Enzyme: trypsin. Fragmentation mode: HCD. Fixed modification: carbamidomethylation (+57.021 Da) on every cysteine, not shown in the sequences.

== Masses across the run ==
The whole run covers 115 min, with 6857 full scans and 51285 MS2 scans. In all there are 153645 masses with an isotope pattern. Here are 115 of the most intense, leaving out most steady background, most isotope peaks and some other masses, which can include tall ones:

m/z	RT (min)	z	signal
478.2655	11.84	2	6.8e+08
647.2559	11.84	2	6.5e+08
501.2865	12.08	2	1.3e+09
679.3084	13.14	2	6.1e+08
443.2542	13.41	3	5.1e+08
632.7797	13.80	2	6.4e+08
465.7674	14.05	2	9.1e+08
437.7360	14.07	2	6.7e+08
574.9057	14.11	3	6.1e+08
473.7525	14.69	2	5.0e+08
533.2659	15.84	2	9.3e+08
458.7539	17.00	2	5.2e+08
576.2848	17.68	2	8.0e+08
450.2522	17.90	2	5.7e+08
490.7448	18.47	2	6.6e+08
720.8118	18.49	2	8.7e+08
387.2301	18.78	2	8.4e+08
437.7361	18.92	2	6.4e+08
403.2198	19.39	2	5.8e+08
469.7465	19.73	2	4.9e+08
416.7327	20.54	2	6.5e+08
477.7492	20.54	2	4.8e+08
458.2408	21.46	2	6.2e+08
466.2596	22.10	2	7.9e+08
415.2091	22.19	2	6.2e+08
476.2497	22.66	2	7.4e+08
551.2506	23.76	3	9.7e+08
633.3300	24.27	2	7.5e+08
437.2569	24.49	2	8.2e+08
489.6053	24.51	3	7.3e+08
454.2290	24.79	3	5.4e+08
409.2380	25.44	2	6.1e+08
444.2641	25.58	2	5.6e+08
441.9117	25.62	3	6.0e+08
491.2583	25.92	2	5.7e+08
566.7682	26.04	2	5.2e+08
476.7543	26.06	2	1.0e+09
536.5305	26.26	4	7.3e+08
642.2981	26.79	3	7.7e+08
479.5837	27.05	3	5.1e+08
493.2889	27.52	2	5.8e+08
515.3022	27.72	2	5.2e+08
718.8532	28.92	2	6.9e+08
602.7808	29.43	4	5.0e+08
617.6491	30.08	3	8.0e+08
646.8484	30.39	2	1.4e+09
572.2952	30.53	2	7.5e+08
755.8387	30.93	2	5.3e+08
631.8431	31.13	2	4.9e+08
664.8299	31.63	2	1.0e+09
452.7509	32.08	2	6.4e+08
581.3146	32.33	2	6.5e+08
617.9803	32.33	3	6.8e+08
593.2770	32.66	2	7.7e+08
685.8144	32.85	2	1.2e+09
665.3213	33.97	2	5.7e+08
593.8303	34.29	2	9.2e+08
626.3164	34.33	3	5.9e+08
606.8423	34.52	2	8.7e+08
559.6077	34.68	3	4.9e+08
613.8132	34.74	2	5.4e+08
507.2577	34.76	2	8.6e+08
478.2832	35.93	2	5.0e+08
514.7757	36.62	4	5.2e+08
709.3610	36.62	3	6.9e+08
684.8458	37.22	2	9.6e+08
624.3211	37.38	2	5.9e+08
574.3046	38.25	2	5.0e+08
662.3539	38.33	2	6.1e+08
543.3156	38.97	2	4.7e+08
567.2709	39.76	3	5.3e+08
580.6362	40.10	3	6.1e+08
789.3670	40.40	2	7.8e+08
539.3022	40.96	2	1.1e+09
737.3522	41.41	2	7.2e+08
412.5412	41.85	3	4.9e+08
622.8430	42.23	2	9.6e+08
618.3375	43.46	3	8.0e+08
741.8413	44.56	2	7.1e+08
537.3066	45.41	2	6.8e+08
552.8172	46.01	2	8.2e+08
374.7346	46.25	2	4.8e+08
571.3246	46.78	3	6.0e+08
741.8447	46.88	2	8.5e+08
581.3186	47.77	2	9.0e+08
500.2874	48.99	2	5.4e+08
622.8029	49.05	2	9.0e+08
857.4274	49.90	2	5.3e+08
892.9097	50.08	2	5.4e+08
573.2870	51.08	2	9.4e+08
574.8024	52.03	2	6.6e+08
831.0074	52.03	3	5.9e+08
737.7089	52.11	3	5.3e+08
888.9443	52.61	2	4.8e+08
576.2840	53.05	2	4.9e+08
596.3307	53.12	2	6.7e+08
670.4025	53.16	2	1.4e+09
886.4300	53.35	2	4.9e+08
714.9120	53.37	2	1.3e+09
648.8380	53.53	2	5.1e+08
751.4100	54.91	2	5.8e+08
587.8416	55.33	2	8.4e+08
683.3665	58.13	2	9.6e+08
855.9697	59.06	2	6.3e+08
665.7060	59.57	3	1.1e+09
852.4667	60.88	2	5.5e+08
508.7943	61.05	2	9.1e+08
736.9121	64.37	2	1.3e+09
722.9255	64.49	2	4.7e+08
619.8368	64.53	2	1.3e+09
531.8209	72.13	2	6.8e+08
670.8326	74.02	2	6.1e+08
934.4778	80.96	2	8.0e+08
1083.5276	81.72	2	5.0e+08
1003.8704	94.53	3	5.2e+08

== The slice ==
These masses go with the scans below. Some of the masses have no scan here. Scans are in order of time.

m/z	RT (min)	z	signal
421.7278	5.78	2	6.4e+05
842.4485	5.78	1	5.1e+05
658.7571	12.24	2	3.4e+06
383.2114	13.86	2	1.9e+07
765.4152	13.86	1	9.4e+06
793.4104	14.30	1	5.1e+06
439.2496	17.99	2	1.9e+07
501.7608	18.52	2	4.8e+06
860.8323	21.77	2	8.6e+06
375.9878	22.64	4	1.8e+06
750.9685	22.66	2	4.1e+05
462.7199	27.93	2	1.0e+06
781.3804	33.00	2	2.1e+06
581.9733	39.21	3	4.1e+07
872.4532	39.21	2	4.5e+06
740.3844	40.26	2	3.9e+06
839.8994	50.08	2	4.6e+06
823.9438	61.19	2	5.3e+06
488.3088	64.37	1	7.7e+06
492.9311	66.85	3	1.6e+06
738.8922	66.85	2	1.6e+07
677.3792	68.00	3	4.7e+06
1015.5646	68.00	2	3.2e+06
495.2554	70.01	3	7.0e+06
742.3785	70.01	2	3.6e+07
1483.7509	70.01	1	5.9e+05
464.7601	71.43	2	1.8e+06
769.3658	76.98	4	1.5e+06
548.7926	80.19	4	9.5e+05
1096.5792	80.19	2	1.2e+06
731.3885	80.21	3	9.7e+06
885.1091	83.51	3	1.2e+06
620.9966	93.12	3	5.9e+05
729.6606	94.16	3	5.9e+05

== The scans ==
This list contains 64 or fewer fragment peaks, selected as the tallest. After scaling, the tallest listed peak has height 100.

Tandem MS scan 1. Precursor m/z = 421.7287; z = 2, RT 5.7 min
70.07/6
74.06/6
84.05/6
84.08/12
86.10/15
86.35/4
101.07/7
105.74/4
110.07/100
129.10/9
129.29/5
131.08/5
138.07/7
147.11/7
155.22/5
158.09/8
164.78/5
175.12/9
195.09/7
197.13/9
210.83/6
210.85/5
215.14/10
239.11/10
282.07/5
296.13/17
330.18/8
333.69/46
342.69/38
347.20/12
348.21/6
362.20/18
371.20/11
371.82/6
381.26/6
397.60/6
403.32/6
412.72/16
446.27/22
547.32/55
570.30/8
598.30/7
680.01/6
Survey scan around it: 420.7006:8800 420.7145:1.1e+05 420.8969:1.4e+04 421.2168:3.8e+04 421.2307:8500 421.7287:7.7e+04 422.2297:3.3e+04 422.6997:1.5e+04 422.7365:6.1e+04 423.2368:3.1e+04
Interpreted peaks: 175.12 y_1 +R, 347.20 y_3 +AT, 446.27 y_4 +V, 547.32 y_5 +T, 342.69 y_6++ +H, 371.20 y_7++ +G, 296.13 b_3 +TGH, 158.09 y_1-NH3, 330.18 y_3-NH3, 333.69 y_6-H2O++, 362.20 y_7-H2O++, 74.06 a_1, 131.08 a_2, 412.72 precursor-H2O++, 195.09 internal GH, 239.11 internal HT, 110.07 immonium H
Putative peptide: TGHTVATR, very high

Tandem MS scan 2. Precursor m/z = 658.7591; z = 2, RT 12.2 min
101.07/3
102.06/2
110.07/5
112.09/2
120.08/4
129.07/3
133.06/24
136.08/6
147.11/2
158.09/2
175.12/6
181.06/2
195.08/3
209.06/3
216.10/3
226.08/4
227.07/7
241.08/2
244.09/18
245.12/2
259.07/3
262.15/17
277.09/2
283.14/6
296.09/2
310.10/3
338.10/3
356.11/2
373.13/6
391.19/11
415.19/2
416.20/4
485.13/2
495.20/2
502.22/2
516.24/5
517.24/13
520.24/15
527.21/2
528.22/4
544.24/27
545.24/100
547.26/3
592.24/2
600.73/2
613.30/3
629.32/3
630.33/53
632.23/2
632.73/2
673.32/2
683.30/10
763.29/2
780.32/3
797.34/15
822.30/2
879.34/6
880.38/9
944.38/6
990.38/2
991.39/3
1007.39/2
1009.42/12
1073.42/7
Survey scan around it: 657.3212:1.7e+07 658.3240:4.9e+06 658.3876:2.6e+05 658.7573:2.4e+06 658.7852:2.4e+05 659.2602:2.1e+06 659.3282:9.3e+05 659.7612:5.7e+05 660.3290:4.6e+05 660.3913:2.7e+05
Interpreted peaks: 175.12 y_1 +R, 262.15 y_2 +S, 391.19 y_3 +E, 520.24 y_4 +E, 683.30 y_5 +Y, 797.34 y_6 +N, 944.38 y_7 +M(+15.99), 1073.42 y_8 +E, 244.09 b_2 +DQ, 373.13 b_3 +E, 158.09 y_1-NH3, 245.12 y_2-NH3, 502.22 y_4-H2O, 780.32 y_6-NH3, 880.38 y_7-CH4SO, 1009.42 y_8-CH4SO, 592.24 y_9-H2O++, 226.08 b_2-H2O, 227.07 b_2-NH3, 356.11 b_3-NH3, 216.10 a_2, 101.07 immonium Q, 102.06 immonium E, 112.09 immonium R-NH3, 136.08 immonium Y
Putative peptide: DQEM(+15.99)NYEESR, very high

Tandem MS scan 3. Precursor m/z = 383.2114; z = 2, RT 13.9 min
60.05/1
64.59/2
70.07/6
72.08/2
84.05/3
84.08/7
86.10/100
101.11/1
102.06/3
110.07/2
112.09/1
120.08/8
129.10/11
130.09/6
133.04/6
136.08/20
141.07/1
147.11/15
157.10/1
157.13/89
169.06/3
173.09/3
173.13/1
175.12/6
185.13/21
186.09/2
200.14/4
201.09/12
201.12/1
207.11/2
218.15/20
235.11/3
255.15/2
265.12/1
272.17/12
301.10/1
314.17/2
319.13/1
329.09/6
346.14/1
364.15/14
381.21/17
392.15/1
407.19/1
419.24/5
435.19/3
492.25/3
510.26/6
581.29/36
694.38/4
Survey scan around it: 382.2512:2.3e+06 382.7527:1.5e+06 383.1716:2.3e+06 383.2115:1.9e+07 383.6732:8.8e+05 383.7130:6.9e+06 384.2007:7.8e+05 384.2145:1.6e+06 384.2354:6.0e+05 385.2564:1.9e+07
Interpreted peaks: 147.11 y_1 +K, 218.15 y_2 +A, 381.21 y_3 +Y, 510.26 y_4 +E, 581.29 y_5 +A, 694.38 y_6 +L, 185.13 b_2 +AL, 129.10 y_1-H2O, 130.09 y_1-NH3, 200.14 y_2-H2O, 201.12 y_2-NH3, 492.25 y_4-H2O, 157.13 a_2, 173.09 internal AE-CO, 201.09 internal AE, 207.11 internal YA-CO, 235.11 internal YA, 314.17 internal LAE, 346.14 internal AEY-H2O, 364.15 internal AEY, 435.19 internal AEYA, 84.05 immonium E-H2O, 84.08 immonium K-NH3, 86.10 immonium L/I, 101.11 immonium K, 102.06 immonium E, 136.08 immonium Y
Putative peptide: ALAEYAK, very high

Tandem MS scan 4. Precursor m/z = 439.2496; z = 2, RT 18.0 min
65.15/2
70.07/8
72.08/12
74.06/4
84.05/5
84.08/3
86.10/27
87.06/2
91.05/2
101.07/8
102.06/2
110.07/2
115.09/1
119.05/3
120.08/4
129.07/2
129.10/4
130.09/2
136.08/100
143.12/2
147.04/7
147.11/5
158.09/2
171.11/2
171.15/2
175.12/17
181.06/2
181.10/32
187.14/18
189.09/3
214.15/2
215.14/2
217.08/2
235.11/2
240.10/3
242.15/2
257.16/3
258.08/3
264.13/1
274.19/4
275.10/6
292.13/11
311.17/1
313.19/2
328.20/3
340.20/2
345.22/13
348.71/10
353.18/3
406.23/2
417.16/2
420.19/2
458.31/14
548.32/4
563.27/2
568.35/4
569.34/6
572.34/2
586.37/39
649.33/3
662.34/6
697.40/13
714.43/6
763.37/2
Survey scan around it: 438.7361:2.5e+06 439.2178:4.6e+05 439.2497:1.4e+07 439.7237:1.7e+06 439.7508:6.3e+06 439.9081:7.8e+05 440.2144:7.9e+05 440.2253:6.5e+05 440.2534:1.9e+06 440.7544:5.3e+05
Interpreted peaks: 175.12 y_1 +R, 274.19 y_2 +V, 586.37 y_5 +VNV, 714.43 y_6 +Q, 292.13 b_2 +YQ, 158.09 y_1-NH3, 257.16 y_2-NH3, 569.34 y_5-NH3, 697.40 y_6-NH3, 275.10 b_2-NH3, 264.13 a_2, 313.19 internal VNV, 72.08 immonium V, 84.05 immonium Q-NH3, 87.06 immonium N, 101.07 immonium Q, 136.08 immonium Y
Putative peptide: YQVNVVR, high

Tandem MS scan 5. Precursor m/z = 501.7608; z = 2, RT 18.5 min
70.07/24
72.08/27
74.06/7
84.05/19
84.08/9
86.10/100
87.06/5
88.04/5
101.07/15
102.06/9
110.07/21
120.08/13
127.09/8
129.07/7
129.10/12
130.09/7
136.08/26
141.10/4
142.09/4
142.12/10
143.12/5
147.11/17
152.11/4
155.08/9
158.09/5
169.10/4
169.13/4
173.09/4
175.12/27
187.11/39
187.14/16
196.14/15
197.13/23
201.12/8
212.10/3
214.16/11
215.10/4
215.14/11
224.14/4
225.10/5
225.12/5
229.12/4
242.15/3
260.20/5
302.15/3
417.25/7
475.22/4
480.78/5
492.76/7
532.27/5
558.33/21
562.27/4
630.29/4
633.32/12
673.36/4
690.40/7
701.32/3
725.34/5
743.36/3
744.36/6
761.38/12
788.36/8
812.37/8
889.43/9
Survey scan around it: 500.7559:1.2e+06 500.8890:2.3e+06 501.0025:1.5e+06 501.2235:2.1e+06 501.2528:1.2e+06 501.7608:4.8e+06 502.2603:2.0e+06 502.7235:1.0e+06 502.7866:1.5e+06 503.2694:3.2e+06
Interpreted peaks: 147.11 y_1 +K, 260.20 y_2 +L, 558.33 y_5 +PNS, 673.36 y_6 +D, 889.43 y_8 +TD, 215.14 b_2 +LT, 129.10 y_1-H2O, 130.09 y_1-NH3, 197.13 b_2-H2O, 187.14 a_2, 70.07 immonium P, 74.06 immonium T, 84.08 immonium K-NH3, 86.10 immonium L/I, 87.06 immonium N, 88.04 immonium D
Putative peptide: LTDDPNSLK, high
Probably co-isolated: QIQTDLER, charge 2, m/z 501.76; its peaks: 175.12 y_1, 242.15 b_2, 417.25 y_3, 532.27 y_4, 633.32 y_5, 761.38 y_6

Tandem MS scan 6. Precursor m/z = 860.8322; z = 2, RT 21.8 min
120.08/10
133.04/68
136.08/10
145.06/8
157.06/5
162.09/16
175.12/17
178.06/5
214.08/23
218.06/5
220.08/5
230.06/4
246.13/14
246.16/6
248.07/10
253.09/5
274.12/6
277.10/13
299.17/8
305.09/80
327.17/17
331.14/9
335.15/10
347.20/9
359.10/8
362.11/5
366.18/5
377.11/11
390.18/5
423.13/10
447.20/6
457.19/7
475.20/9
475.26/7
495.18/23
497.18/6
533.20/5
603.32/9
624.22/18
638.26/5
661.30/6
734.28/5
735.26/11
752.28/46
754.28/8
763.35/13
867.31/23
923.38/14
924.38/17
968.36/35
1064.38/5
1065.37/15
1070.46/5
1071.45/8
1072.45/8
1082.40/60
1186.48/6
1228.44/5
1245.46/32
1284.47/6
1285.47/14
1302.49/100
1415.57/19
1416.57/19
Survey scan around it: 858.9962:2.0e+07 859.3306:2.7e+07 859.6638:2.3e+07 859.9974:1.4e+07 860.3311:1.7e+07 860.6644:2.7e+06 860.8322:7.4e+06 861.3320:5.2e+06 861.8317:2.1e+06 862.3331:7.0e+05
Interpreted peaks: 175.12 y_1 +R, 335.15 y_2 +C, 495.18 y_3 +C, 624.22 y_4 +E, 752.28 y_5 +Q, 867.31 y_6 +D, 968.36 y_7 +T, 1082.40 y_8 +N, 1245.46 y_9 +Y, 1302.49 y_10 +G, 1415.57 y_11 +L, 145.06 b_2 +SG, 305.09 b_3 +C, 475.20 b_5 +LG, 638.26 b_6 +Y, 734.28 y_5-H2O, 735.26 y_5-NH3, 1065.37 y_8-NH3, 1228.44 y_9-NH3, 1284.47 y_10-H2O, 1285.47 y_10-NH3, 457.19 b_5-H2O, 277.10 a_3, 447.20 a_5, 218.06 internal GC, 246.13 internal CL-CO, 274.12 internal CL, 331.14 internal GCL, 133.04 immonium C(cam), 136.08 immonium Y, 1416.57 y_11 isotope
Putative peptide: SGCLGYNTDQECCR at M+1, very high

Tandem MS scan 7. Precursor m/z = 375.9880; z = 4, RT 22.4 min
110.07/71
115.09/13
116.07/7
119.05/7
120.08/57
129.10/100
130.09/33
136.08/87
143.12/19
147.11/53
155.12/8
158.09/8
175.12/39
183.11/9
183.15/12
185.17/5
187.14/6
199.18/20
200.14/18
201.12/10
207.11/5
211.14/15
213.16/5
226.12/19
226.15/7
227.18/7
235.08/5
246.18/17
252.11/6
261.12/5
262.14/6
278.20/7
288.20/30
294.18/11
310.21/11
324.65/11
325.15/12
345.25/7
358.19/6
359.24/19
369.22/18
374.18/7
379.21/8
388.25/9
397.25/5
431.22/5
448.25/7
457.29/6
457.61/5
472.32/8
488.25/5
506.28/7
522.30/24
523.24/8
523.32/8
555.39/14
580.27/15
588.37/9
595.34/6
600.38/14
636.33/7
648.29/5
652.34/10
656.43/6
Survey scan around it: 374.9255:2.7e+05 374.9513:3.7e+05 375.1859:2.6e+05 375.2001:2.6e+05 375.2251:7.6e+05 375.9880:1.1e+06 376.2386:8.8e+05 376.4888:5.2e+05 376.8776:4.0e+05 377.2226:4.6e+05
Interpreted peaks: 147.11 y_1 +K, 246.18 y_2 +V, 345.25 y_3 +V, 555.39 y_5 +PL, 278.20 y_5++, 656.43 y_6 +T, 397.25 y_7++ +H, 522.30 b_10++, 129.10 y_1-H2O, 130.09 y_1-NH3, 388.25 y_7-H2O++, 310.21 internal PLV, 379.21 internal VAAH, 110.07 immonium H
Putative peptide: LKPQVAAHTPLVVK, very high

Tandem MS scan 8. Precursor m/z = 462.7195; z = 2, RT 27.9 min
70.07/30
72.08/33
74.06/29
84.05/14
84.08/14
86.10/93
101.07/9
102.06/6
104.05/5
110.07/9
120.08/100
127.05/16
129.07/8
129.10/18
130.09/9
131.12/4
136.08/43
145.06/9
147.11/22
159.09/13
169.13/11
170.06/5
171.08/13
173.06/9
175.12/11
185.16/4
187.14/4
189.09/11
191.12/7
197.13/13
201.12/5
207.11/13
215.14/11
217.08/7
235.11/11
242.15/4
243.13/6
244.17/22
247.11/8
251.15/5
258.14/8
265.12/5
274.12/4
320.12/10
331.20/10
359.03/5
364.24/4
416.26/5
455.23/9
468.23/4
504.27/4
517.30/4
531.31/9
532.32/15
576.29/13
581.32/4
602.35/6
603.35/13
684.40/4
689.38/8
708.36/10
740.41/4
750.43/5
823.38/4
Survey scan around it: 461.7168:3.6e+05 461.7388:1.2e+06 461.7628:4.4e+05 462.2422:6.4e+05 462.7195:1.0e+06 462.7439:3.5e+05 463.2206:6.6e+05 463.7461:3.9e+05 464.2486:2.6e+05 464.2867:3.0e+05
Interpreted peaks: 147.11 y_1 +K, 504.27 y_4 +DLE, 708.36 y_6 +GF, 823.38 y_7 +D, 217.08 b_2 +TD, 129.10 y_1-H2O, 130.09 y_1-NH3, 258.14 y_2-H2O, 74.06 a_1, 189.09 a_2, 84.05 immonium E-H2O, 84.08 immonium K-NH3, 86.10 immonium L/I, 102.06 immonium E, 120.08 immonium F
Putative peptide: TDGFDLEK, very high
Probably co-isolated: GDFASLSPK, charge 2, m/z 461.24; its peaks: 173.06 b_2, 244.17 y_2, 320.12 b_3, 331.20 y_3, 531.31 y_5, 602.35 y_6

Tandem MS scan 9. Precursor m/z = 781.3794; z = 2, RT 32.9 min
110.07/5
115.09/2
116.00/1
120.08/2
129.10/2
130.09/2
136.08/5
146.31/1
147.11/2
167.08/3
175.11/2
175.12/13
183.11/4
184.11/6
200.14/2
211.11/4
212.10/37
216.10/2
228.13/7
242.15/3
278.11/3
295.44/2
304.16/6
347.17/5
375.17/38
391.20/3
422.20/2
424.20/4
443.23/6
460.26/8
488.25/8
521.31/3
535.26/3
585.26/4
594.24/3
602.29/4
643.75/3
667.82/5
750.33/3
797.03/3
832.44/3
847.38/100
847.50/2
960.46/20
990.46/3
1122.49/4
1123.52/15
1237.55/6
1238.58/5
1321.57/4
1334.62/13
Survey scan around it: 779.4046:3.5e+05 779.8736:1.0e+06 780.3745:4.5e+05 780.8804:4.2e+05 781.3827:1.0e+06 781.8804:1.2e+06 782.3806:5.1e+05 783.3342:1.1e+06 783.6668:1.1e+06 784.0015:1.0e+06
Interpreted peaks: 175.12 y_1 +R, 304.16 y_2 +E, 750.33 y_6, 847.38 y_7 +P, 424.20 y_7++, 960.46 y_8 +L, 1123.52 y_9 +Y, 1237.55 y_10 +N, 1334.62 y_11 +P, 667.82 y_11++, 228.13 b_2 +IN, 602.29 b_5 +PNY, 211.11 b_2-NH3, 422.20 b_4-NH3, 585.26 b_5-NH3, 200.14 a_2, 184.11 internal NP-CO, 212.10 internal NP, 278.11 internal NY, 375.17 internal PNY, 391.20 internal NYL, 488.25 internal PNYL, 136.08 immonium Y
Putative peptide: INPNYLPSETEER, very high

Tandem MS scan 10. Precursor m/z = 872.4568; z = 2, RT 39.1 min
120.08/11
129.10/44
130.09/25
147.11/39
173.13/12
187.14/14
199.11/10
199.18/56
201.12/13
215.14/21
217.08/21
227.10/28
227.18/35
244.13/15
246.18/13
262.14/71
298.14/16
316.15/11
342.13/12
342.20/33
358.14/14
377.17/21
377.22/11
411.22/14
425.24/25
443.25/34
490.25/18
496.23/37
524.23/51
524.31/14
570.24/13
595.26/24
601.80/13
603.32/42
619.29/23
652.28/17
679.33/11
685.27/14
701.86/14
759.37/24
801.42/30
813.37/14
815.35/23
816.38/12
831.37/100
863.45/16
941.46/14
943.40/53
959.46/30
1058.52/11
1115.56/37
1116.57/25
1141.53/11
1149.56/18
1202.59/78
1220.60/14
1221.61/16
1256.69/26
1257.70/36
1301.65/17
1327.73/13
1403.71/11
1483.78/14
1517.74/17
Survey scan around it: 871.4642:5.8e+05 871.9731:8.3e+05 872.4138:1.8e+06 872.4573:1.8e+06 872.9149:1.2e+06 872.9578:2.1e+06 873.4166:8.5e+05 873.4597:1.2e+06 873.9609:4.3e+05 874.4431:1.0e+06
Interpreted peaks: 147.11 y_1 +K, 262.14 y_2 +D, 377.17 y_3 +D, 490.25 y_4 +L, 619.29 y_5 +E, 831.37 y_7 +PD, 959.46 y_8 +K, 1115.56 y_10 +GV, 1202.59 y_11 +S, 601.80 y_11++, 1301.65 y_12 +V, 701.86 y_13++ +T, 1517.74 y_14 +D, 759.37 y_14++, 227.18 b_2 +LL, 342.20 b_3 +D, 443.25 b_4 +T, 129.10 y_1-H2O, 130.09 y_1-NH3, 244.13 y_2-H2O, 813.37 y_7-H2O, 941.46 y_8-H2O, 425.24 b_4-H2O, 524.31 b_5-H2O, 199.18 a_2, 863.45 precursor-H2O++, 173.13 internal TV-CO, 201.12 internal TV, 217.08 internal DT, 298.14 internal DTV-H2O, 316.15 internal DTV, 342.13 internal PDE, 570.24 internal PDELD, 685.27 internal PDELDD
Putative peptide: LLDTVSGVKPDELDDK, very high

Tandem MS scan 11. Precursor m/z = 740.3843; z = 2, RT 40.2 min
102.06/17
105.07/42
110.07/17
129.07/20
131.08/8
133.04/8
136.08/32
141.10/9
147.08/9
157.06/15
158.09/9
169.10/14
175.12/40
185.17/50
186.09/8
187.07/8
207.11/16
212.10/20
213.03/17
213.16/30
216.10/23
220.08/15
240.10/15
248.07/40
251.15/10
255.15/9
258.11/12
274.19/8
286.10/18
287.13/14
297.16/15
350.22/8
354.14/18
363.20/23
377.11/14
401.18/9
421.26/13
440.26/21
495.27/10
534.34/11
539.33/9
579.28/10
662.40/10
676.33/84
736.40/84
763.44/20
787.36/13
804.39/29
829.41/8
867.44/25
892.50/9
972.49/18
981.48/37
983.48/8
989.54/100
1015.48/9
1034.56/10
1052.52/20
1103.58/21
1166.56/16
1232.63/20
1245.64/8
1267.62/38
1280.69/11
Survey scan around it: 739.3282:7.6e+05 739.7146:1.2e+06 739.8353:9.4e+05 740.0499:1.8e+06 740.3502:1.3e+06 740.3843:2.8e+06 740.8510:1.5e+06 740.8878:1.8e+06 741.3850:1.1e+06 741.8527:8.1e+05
Interpreted peaks: 175.12 y_1 +R, 363.20 y_3 +ST, 736.40 y_6 +PYI, 867.44 y_7 +M, 981.48 y_8 +N, 1052.52 y_9 +A, 1166.56 y_10 +N, 1267.62 y_11 +T, 213.16 b_2 +VI, 158.09 y_1-NH3, 185.17 a_2, 287.13 internal TNA, 401.18 internal TNAN, 136.08 immonium Y
Putative peptide: VITNANMPYISTR, very high
Probably co-isolated: SCENPETQLFVR, charge 2, m/z 740.36; its peaks: 248.07 b_2, 274.19 y_2, 377.11 b_3, 421.26 y_3, 534.34 y_4, 662.40 y_5, 763.44 y_6, 892.50 y_7, 989.54 y_8, 1103.58 y_9, 1232.63 y_10

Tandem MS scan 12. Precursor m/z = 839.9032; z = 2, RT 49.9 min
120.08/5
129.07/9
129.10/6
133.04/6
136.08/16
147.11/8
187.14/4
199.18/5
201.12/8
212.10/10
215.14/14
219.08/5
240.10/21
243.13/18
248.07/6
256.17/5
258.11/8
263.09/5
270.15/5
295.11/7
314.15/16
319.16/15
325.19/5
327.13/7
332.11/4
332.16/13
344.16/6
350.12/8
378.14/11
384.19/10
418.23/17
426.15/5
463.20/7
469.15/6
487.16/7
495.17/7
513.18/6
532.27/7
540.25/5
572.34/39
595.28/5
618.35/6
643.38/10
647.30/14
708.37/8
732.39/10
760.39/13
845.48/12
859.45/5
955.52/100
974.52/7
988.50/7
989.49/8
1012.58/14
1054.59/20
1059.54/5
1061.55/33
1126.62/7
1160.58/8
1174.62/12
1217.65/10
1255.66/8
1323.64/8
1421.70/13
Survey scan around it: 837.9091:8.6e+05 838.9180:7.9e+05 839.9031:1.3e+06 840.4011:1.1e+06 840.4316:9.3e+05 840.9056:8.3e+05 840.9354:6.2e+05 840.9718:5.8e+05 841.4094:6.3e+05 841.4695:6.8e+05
Interpreted peaks: 147.11 y_1 +K, 319.16 y_3 +GD, 418.23 y_4 +V, 618.35 y_6 +SI, 732.39 y_7 +N, 845.48 y_8 +I, 974.52 y_9 +E, 1061.55 y_10 +S, 1421.70 y_13 +SCI, 258.11 b_2 +EQ, 129.10 y_1-H2O, 240.10 b_2-H2O, 327.13 b_3-H2O, 487.16 b_4-H2O, 133.04 immonium C(cam)
Putative peptide: EQSCISEINSIVGDK, very high
Probably co-isolated: LSMMYVPSQAPNITK, charge 2, m/z 840.43; its peaks: 201.12 b_2, 332.16 b_3, 463.20 b_4, 572.34 y_5, 643.38 y_6, 955.52 y_9, 1054.59 y_10, 1217.65 y_11

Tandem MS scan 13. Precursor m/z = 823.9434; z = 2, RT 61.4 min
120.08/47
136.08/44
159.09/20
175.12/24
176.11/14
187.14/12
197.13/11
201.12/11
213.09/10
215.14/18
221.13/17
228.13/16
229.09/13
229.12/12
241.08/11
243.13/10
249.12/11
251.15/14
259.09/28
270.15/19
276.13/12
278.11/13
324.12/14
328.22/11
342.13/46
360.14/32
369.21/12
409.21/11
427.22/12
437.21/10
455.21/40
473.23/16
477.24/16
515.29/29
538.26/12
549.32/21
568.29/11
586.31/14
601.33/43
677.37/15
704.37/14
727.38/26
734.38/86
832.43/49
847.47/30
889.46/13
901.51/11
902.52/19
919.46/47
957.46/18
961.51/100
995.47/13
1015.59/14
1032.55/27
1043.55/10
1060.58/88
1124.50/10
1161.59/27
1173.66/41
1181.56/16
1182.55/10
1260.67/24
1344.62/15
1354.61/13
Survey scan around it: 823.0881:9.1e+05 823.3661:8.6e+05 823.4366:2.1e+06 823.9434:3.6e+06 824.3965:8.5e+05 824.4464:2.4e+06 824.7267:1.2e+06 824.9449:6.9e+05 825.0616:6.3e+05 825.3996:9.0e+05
Interpreted peaks: 175.12 y_1 +R, 549.32 y_5, 832.43 y_8 +PAD, 919.46 y_9 +S, 1032.55 y_10 +L, 1161.59 y_11 +E, 1260.67 y_12 +V, 201.12 b_2 +IS, 270.15 b_3-H2O, 369.21 b_4-H2O, 228.13 internal IGG, 427.22 internal ELSP, 120.08 immonium F
Putative peptide: ISSVVELSPADIGGFR, very high
Probably co-isolated: EETLLVNIGSLSTGGR, charge 2, m/z 823.44; its peaks: 259.09 b_2, 360.14 b_3, 473.23 b_4, 586.31 b_5, 734.38 y_8, 847.47 y_9, 961.51 y_10, 1060.58 y_11, 1173.66 y_12

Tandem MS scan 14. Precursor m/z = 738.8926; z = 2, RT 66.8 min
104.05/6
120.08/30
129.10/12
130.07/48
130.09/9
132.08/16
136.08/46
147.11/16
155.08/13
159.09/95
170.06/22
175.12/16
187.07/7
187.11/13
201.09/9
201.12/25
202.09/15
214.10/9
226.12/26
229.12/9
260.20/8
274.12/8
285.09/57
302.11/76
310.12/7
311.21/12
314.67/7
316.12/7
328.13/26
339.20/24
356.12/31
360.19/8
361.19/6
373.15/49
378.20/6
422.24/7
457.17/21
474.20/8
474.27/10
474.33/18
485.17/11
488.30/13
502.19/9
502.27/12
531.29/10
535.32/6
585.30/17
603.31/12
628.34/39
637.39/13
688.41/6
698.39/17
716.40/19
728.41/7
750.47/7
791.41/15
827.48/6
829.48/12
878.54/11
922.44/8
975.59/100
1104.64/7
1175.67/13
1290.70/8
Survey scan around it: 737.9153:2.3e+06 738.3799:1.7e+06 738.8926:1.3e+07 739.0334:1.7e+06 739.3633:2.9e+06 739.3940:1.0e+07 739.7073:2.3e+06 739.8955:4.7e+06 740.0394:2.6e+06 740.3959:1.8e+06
Interpreted peaks: 147.11 y_1 +K, 260.20 y_2 +I, 474.33 y_4 +TL, 637.39 y_5 +Y, 750.47 y_6 +L, 878.54 y_8 +GA, 975.59 y_9 +P, 488.30 y_9++, 1104.64 y_10 +E, 1175.67 y_11 +A, 1290.70 y_12 +D, 302.11 b_2 +WD, 373.15 b_3 +A, 502.19 b_4 +E, 129.10 y_1-H2O, 130.09 y_1-NH3, 274.12 a_2, 474.20 a_4, 155.08 internal PG, 187.07 internal DA, 201.09 internal AE, 226.12 internal PGA, 316.12 internal DAE, 339.20 internal PGAL, 360.19 internal LYT-H2O, 378.20 internal LYT, 502.27 internal PGALY, 603.31 internal PGALYT, 136.08 immonium Y, 159.09 immonium W
Putative peptide: WDAEPGALYTLIK, very high
Probably co-isolated: DLYANTVLSGGTTMYPGIADR, charge 3, m/z 739.03; its peaks: 175.12 y_1, 229.12 b_2, 361.19 y_3, 474.27 y_4, 531.29 y_5, 628.34 y_6, 791.41 y_7, 922.44 y_8

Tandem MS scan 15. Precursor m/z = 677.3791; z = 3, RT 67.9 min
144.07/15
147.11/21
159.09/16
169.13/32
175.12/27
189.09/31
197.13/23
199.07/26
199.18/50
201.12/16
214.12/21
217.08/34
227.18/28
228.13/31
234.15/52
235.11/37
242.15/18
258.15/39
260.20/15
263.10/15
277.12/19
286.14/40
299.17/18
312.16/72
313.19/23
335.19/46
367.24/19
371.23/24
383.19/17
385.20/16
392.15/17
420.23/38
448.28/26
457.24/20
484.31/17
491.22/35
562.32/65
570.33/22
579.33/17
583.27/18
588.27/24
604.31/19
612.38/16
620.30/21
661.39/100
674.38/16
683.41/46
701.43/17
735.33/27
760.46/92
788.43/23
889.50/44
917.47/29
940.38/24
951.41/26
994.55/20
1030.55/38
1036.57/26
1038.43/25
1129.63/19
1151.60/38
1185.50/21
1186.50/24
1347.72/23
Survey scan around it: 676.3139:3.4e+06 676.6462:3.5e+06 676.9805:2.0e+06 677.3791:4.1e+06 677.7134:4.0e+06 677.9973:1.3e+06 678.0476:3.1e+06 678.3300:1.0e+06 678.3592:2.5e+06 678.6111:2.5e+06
Interpreted peaks: 147.11 y_1 +K, 234.15 y_2 +S, 335.19 y_3 +T, 448.28 y_4 +L, 562.32 y_5 +N, 661.39 y_6 +V, 760.46 y_7 +V, 889.50 y_8 +E, 1036.57 y_9 +F, 1151.60 y_10 +D, 1347.72 y_12 +PV, 227.18 b_2 +IL, 484.31 b_5 +SAV, 612.38 b_6 +Q, 683.41 b_7 +A, 994.55 b_10 +PVD, 367.24 b_4-H2O, 199.18 a_2, 258.15 internal SAV, 299.17 internal AVQ, 312.16 internal PVD, 313.19 internal VVN, 371.23 internal LSAV, 383.19 internal APVD, 392.15 internal DFE, 588.27 internal PVDFE
Putative peptide: ILSAVQAPVDFEVVNLTSK, very high

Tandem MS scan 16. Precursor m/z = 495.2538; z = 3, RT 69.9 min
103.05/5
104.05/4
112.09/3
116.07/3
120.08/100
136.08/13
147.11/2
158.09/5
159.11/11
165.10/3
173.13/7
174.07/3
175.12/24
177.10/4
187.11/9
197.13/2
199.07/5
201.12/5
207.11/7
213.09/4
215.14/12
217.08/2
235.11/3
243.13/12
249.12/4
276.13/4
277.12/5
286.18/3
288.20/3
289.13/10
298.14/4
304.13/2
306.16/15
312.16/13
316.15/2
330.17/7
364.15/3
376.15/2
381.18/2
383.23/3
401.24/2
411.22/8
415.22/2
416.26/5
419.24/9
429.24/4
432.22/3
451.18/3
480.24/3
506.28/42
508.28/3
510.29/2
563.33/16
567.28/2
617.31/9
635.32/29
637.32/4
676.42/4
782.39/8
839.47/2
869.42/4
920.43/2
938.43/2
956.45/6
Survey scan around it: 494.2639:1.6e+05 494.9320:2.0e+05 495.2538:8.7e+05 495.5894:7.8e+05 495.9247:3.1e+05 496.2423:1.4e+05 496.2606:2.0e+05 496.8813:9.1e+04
Interpreted peaks: 175.12 y_1 +R, 306.16 y_2 +M, 419.24 y_3 +I, 506.28 y_4 +S, 635.32 y_5 +E, 782.39 y_6 +F, 869.42 y_7 +S, 956.45 y_8 +S, 243.13 b_2 +LE, 330.17 b_3 +S, 429.24 b_4 +V, 158.09 y_1-NH3, 289.13 y_2-NH3, 617.31 y_5-H2O, 938.43 y_8-H2O, 312.16 b_3-H2O, 411.22 b_4-H2O, 510.29 b_5-H2O, 215.14 a_2, 401.24 a_4, 159.11 internal SV-CO, 173.13 internal SI-CO, 187.11 internal SV, 199.07 internal ES-H2O, 201.12 internal SI, 207.11 internal SF-CO, 217.08 internal ES, 235.11 internal SF, 249.12 internal FE-CO, 277.12 internal FE, 286.18 internal SVV, 298.14 internal ESV-H2O, 316.15 internal ESV, 364.15 internal SFE, 451.18 internal SSFE, 104.05 immonium M, 112.09 immonium R-NH3, 120.08 immonium F
Putative peptide: LESVVSSFESIMR, very high
Probably co-isolated: VGFQPDYLFQLR, charge 3, m/z 494.93; its peaks: 288.20 y_2, 416.26 y_3, 432.22 b_4, 563.33 y_4, 676.42 y_5, 839.47 y_6

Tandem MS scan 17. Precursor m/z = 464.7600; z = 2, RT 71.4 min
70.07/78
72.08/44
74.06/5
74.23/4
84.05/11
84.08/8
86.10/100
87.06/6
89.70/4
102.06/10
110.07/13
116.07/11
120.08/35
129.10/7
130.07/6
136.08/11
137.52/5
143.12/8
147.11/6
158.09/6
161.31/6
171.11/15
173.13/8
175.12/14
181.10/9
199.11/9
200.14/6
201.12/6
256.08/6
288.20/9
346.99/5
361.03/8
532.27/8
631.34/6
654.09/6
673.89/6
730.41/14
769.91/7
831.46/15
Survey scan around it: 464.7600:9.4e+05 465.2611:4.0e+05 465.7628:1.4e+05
Interpreted peaks: 175.12 y_1 +R, 288.20 y_2 +I, 532.27 y_4 +DE, 631.34 y_5 +V, 730.41 y_6 +V, 831.46 y_7 +T, 199.11 b_2 +PT, 158.09 y_1-NH3, 181.10 b_2-H2O, 171.11 a_2, 173.13 internal TV-CO, 201.12 internal TV, 70.07 immonium P, 72.08 immonium V, 74.06 immonium T, 84.05 immonium E-H2O, 86.10 immonium L/I, 102.06 immonium E
Putative peptide: PTVVDEIR, very high

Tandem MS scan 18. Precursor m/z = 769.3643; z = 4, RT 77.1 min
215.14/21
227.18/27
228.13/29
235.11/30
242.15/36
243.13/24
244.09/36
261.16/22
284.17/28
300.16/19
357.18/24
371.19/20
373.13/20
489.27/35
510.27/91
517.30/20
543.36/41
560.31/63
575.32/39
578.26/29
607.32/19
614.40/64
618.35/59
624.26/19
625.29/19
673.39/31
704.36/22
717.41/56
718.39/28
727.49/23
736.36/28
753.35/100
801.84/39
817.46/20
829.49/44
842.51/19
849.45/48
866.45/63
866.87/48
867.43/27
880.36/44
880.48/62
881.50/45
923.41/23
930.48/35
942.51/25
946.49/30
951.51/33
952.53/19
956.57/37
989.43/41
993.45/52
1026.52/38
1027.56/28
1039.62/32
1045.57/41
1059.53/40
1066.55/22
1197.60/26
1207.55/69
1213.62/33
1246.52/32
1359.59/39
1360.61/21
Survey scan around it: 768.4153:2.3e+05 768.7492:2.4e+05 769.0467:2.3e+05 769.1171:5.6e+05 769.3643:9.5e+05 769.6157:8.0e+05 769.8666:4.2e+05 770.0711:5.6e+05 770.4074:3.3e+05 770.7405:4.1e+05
Interpreted peaks: 284.17 y_2 +HK, 510.27 y_4 +PE, 625.29 y_5 +D, 753.35 y_7 +GA, 866.45 y_8 +L, 1066.55 y_10 +SI, 736.36 y_13++ +ELY, 300.16 b_3 +TPT, 371.19 b_4 +A, 1246.52 b_11, 1359.59 b_12 +I, 801.84 b_14++ +QD, 244.09 internal GAD, 357.18 internal IQD, 373.13 internal QDE
Putative peptide: TPTADNHYSCVIQDELYSILGADPEHK at M+1, high
Probably co-isolated: LQEMMENLIQANENNELEEQIADLNK, charge 4, m/z 769.12; its peaks: 242.15 b_2, 261.16 y_2, 489.27 y_4, 560.31 y_5, 673.39 y_6, 930.48 y_8, 1059.53 y_9

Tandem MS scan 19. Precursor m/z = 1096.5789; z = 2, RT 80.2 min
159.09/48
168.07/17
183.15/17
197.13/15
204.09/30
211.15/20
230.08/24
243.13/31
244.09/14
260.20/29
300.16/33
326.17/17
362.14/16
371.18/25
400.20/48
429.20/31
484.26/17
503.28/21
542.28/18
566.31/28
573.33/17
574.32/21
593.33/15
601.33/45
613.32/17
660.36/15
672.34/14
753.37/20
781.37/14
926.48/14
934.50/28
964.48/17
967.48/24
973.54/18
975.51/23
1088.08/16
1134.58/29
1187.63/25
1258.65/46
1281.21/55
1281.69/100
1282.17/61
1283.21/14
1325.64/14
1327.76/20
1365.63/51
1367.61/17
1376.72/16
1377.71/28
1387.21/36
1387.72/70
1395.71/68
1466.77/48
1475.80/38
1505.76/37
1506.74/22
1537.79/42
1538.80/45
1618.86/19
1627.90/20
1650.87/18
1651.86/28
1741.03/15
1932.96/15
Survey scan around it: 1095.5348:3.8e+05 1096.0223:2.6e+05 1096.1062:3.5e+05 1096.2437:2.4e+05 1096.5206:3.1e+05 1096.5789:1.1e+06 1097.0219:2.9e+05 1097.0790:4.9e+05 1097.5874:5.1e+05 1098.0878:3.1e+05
Interpreted peaks: 260.20 y_2 +LK, 503.28 y_4 +NE, 574.32 y_5 +A, 1187.63 y_10, 1258.65 y_11 +A, 1395.71 y_12 +H, 1466.77 y_13 +A, 1537.79 y_14 +A, 1650.87 y_15 +L, 975.51 y_18++ +GEL, 243.13 b_2 +LE, 300.16 b_3 +G, 429.20 b_4 +E, 542.28 b_5 +L, 934.50 b_9, 1134.58 b_11 +AE, 1376.72 b_13 +LE, 1505.76 b_14 +E, 753.37 b_14++, 1618.86 b_15 +I, 1932.96 b_18 +ANE, 1377.71 y_12-H2O, 1088.08 precursor-NH3++, 1538.80 y_14 isotope
Putative peptide: LEGELLAAHAELEEIANELK, very high

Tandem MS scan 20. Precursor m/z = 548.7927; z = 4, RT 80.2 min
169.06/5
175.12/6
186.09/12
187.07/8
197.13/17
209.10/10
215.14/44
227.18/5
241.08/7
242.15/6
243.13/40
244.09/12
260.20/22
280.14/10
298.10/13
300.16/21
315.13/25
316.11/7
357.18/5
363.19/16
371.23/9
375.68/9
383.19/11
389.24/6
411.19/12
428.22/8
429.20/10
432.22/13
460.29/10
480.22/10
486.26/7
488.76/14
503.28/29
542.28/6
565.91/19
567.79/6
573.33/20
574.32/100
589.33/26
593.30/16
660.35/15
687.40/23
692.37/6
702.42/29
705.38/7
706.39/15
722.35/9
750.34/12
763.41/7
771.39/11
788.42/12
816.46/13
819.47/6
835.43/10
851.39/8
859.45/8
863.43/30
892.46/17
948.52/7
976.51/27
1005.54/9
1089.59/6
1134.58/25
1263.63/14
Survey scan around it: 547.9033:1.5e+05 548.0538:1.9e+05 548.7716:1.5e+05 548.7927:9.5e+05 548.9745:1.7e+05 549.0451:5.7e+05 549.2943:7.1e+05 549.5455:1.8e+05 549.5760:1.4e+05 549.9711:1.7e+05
The same neutral mass as scan 19, at another charge and at about the same time. The peaks in common include that scan's b_2, b_3, b_4, b_5, b_11, y_2, y_4 and y_5.
Interpreted peaks: 260.20 y_2 +LK, 389.24 y_3 +E, 503.28 y_4 +N, 574.32 y_5 +A, 687.40 y_6 +I, 243.13 b_2 +LE, 300.16 b_3 +G, 429.20 b_4 +E, 542.28 b_5 +L, 1005.54 b_10, 1134.58 b_11 +E, 567.79 b_11++, 371.23 y_3-H2O, 486.26 y_4-NH3, 411.19 b_4-H2O, 215.14 a_2, 280.14 internal AAH, 298.10 internal EGE-H2O, 315.13 internal ANE, 316.11 internal EGE, 357.18 internal NEL, 428.22 internal EIAN
Putative peptide: LEGELLAAHAELEEIANELK, very high

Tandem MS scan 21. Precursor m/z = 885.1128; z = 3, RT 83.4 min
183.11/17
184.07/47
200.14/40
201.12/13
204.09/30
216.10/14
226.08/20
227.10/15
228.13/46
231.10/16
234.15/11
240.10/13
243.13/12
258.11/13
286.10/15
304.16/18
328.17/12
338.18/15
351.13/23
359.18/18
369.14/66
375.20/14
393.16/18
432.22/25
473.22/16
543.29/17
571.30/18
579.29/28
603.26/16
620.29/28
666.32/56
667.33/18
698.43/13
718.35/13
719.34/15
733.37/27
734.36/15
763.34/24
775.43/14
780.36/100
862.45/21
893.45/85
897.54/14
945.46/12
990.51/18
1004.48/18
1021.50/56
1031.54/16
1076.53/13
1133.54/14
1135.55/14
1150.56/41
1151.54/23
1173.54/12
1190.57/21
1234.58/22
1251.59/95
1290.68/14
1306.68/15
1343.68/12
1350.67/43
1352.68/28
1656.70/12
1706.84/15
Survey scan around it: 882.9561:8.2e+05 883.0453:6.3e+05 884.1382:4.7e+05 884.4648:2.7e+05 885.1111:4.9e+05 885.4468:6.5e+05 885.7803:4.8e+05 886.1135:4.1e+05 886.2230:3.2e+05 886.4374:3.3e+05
Interpreted peaks: 304.16 y_2 +ER, 432.22 y_3 +Q, 579.29 y_4 +F, 666.32 y_5 +S, 780.36 y_6 +N, 893.45 y_7 +L, 1021.50 y_8 +Q, 1150.56 y_9 +E, 1251.59 y_10 +T, 1350.67 y_11 +V, 228.13 b_2 +NL, 359.18 b_3 +M, 473.22 b_4 +N, 620.29 b_5 +F, 733.37 b_6 +I, 1076.53 b_9 +TQN, 1133.54 b_10 +G, 1190.57 b_11 +G, 763.34 y_6-NH3, 1004.48 y_8-NH3, 1234.58 y_10-NH3, 667.33 y_11-NH3++, 603.26 b_5-NH3, 945.46 b_8-NH3, 1173.54 b_11-NH3, 200.14 a_2, 183.11 internal VT-H2O, 201.12 internal VT, 231.10 internal TE, 240.10 internal EQ-H2O, 258.11 internal EQ, 375.20 internal NFI, 393.16 internal MNF
Putative peptide: NLMNFITQNGGIVTEQLNSFQER, very high

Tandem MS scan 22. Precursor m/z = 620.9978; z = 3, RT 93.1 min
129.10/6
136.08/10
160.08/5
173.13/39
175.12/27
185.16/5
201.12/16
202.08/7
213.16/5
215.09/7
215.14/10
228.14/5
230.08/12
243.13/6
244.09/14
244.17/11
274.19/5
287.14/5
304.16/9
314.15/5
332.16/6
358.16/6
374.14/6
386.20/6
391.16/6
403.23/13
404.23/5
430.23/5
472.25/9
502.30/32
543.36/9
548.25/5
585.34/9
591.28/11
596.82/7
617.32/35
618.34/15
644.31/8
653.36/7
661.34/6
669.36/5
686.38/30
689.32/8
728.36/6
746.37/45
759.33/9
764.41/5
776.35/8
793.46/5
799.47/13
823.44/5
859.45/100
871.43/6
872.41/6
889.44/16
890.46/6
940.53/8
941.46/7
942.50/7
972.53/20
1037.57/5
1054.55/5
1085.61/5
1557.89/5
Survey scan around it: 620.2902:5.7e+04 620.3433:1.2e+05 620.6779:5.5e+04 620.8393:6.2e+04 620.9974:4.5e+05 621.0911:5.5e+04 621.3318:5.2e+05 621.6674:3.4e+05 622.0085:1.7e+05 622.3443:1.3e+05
Interpreted peaks: 175.12 y_1 +R, 304.16 y_2 +E, 403.23 y_3 +V, 502.30 y_4 +V, 617.32 y_5 +D, 746.37 y_6 +E, 859.45 y_7 +L, 430.23 y_7++, 972.53 y_8 +I, 1085.61 y_9 +L, 201.12 b_2 +SI, 591.28 b_5 +DQF, 776.35 b_7 +AN, 889.44 b_8 +L, 287.14 y_2-NH3, 386.20 y_3-NH3, 728.36 y_6-H2O, 764.41 y_13-H2O++, 644.31 b_6-H2O, 759.33 b_7-NH3, 871.43 b_8-H2O, 872.41 b_8-NH3, 173.13 a_2, 215.14 internal LE-CO, 228.14 internal NL, 243.13 internal LE, 244.09 internal DQ, 358.16 internal LED, 391.16 internal DQF
Putative peptide: SIDQFANLILEDVVER, very high
Probably co-isolated: MTVLSFISNALTLNNPK, charge 3, m/z 621.68; its peaks: 244.17 y_2, 332.16 b_3, 472.25 y_4, 585.34 y_5, 686.38 y_6, 799.47 y_7

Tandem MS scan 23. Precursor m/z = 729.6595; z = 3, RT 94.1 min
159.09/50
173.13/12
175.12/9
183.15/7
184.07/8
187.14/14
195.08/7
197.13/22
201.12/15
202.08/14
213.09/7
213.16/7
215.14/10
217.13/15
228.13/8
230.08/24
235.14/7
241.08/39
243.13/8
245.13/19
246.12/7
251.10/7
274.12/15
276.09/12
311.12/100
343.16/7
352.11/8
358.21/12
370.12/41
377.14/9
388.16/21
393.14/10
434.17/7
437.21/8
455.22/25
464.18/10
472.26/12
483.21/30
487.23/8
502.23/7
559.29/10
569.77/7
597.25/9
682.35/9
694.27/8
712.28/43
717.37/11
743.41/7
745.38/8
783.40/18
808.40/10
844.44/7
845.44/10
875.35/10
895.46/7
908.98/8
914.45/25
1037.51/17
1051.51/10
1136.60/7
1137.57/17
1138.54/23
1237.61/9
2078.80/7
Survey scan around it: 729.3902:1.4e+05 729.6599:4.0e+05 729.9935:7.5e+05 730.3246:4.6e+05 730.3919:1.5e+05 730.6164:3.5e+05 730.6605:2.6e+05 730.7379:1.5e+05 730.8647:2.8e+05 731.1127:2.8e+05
Interpreted peaks: 311.12 y_2 +YE, 241.08 b_2 +(-17.03)-QE, 370.12 b_3 +E, 483.21 b_4 +I, 597.25 b_5 +N, 712.28 b_6 +D, 875.35 b_7 +Y, 352.11 b_3-H2O, 694.27 b_6-H2O, 213.09 a_2, 455.22 a_4, 343.16 internal IND, 358.21 internal PFI, 388.16 internal NSW, 393.14 internal NDY, 464.18 internal NDYA, 472.26 internal PFIN, 487.23 internal NSWV, 559.29 internal PFINS, 159.09 immonium W
Putative peptide: (-17.03)-QEEINDYASPFINSWVYE, high

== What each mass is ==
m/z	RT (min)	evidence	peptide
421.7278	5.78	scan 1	TGHTVATR
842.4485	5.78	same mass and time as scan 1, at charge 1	TGHTVATR
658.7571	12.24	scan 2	DQEM(+15.99)NYEESR
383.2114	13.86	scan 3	ALAEYAK
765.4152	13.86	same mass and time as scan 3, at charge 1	ALAEYAK
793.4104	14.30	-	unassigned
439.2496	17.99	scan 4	YQVNVVR
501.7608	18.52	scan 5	LTDDPNSLK
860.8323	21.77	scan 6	SGCLGYNTDQECCR at M+1
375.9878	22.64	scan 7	LKPQVAAHTPLVVK
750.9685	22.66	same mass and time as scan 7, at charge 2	LKPQVAAHTPLVVK
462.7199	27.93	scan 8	TDGFDLEK
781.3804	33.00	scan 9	INPNYLPSETEER
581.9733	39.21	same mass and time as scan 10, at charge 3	LLDTVSGVKPDELDDK
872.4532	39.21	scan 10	LLDTVSGVKPDELDDK
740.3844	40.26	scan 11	VITNANMPYISTR
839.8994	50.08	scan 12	EQSCISEINSIVGDK
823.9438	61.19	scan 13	ISSVVELSPADIGGFR
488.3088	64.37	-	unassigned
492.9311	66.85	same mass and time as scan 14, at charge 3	WDAEPGALYTLIK
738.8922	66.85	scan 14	WDAEPGALYTLIK
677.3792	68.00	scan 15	ILSAVQAPVDFEVVNLTSK
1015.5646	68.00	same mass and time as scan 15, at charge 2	ILSAVQAPVDFEVVNLTSK
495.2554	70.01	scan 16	LESVVSSFESIMR
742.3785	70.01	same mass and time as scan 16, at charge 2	LESVVSSFESIMR
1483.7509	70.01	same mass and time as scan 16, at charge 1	LESVVSSFESIMR
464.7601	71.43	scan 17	PTVVDEIR
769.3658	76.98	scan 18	TPTADNHYSCVIQDELYSILGADPEHK at M+1
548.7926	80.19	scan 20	LEGELLAAHAELEEIANELK
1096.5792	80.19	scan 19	LEGELLAAHAELEEIANELK
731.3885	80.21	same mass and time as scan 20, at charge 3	LEGELLAAHAELEEIANELK
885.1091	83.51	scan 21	NLMNFITQNGGIVTEQLNSFQER
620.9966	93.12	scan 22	SIDQFANLILEDVVER
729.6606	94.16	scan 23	(-17.03)-QEEINDYASPFINSWVYE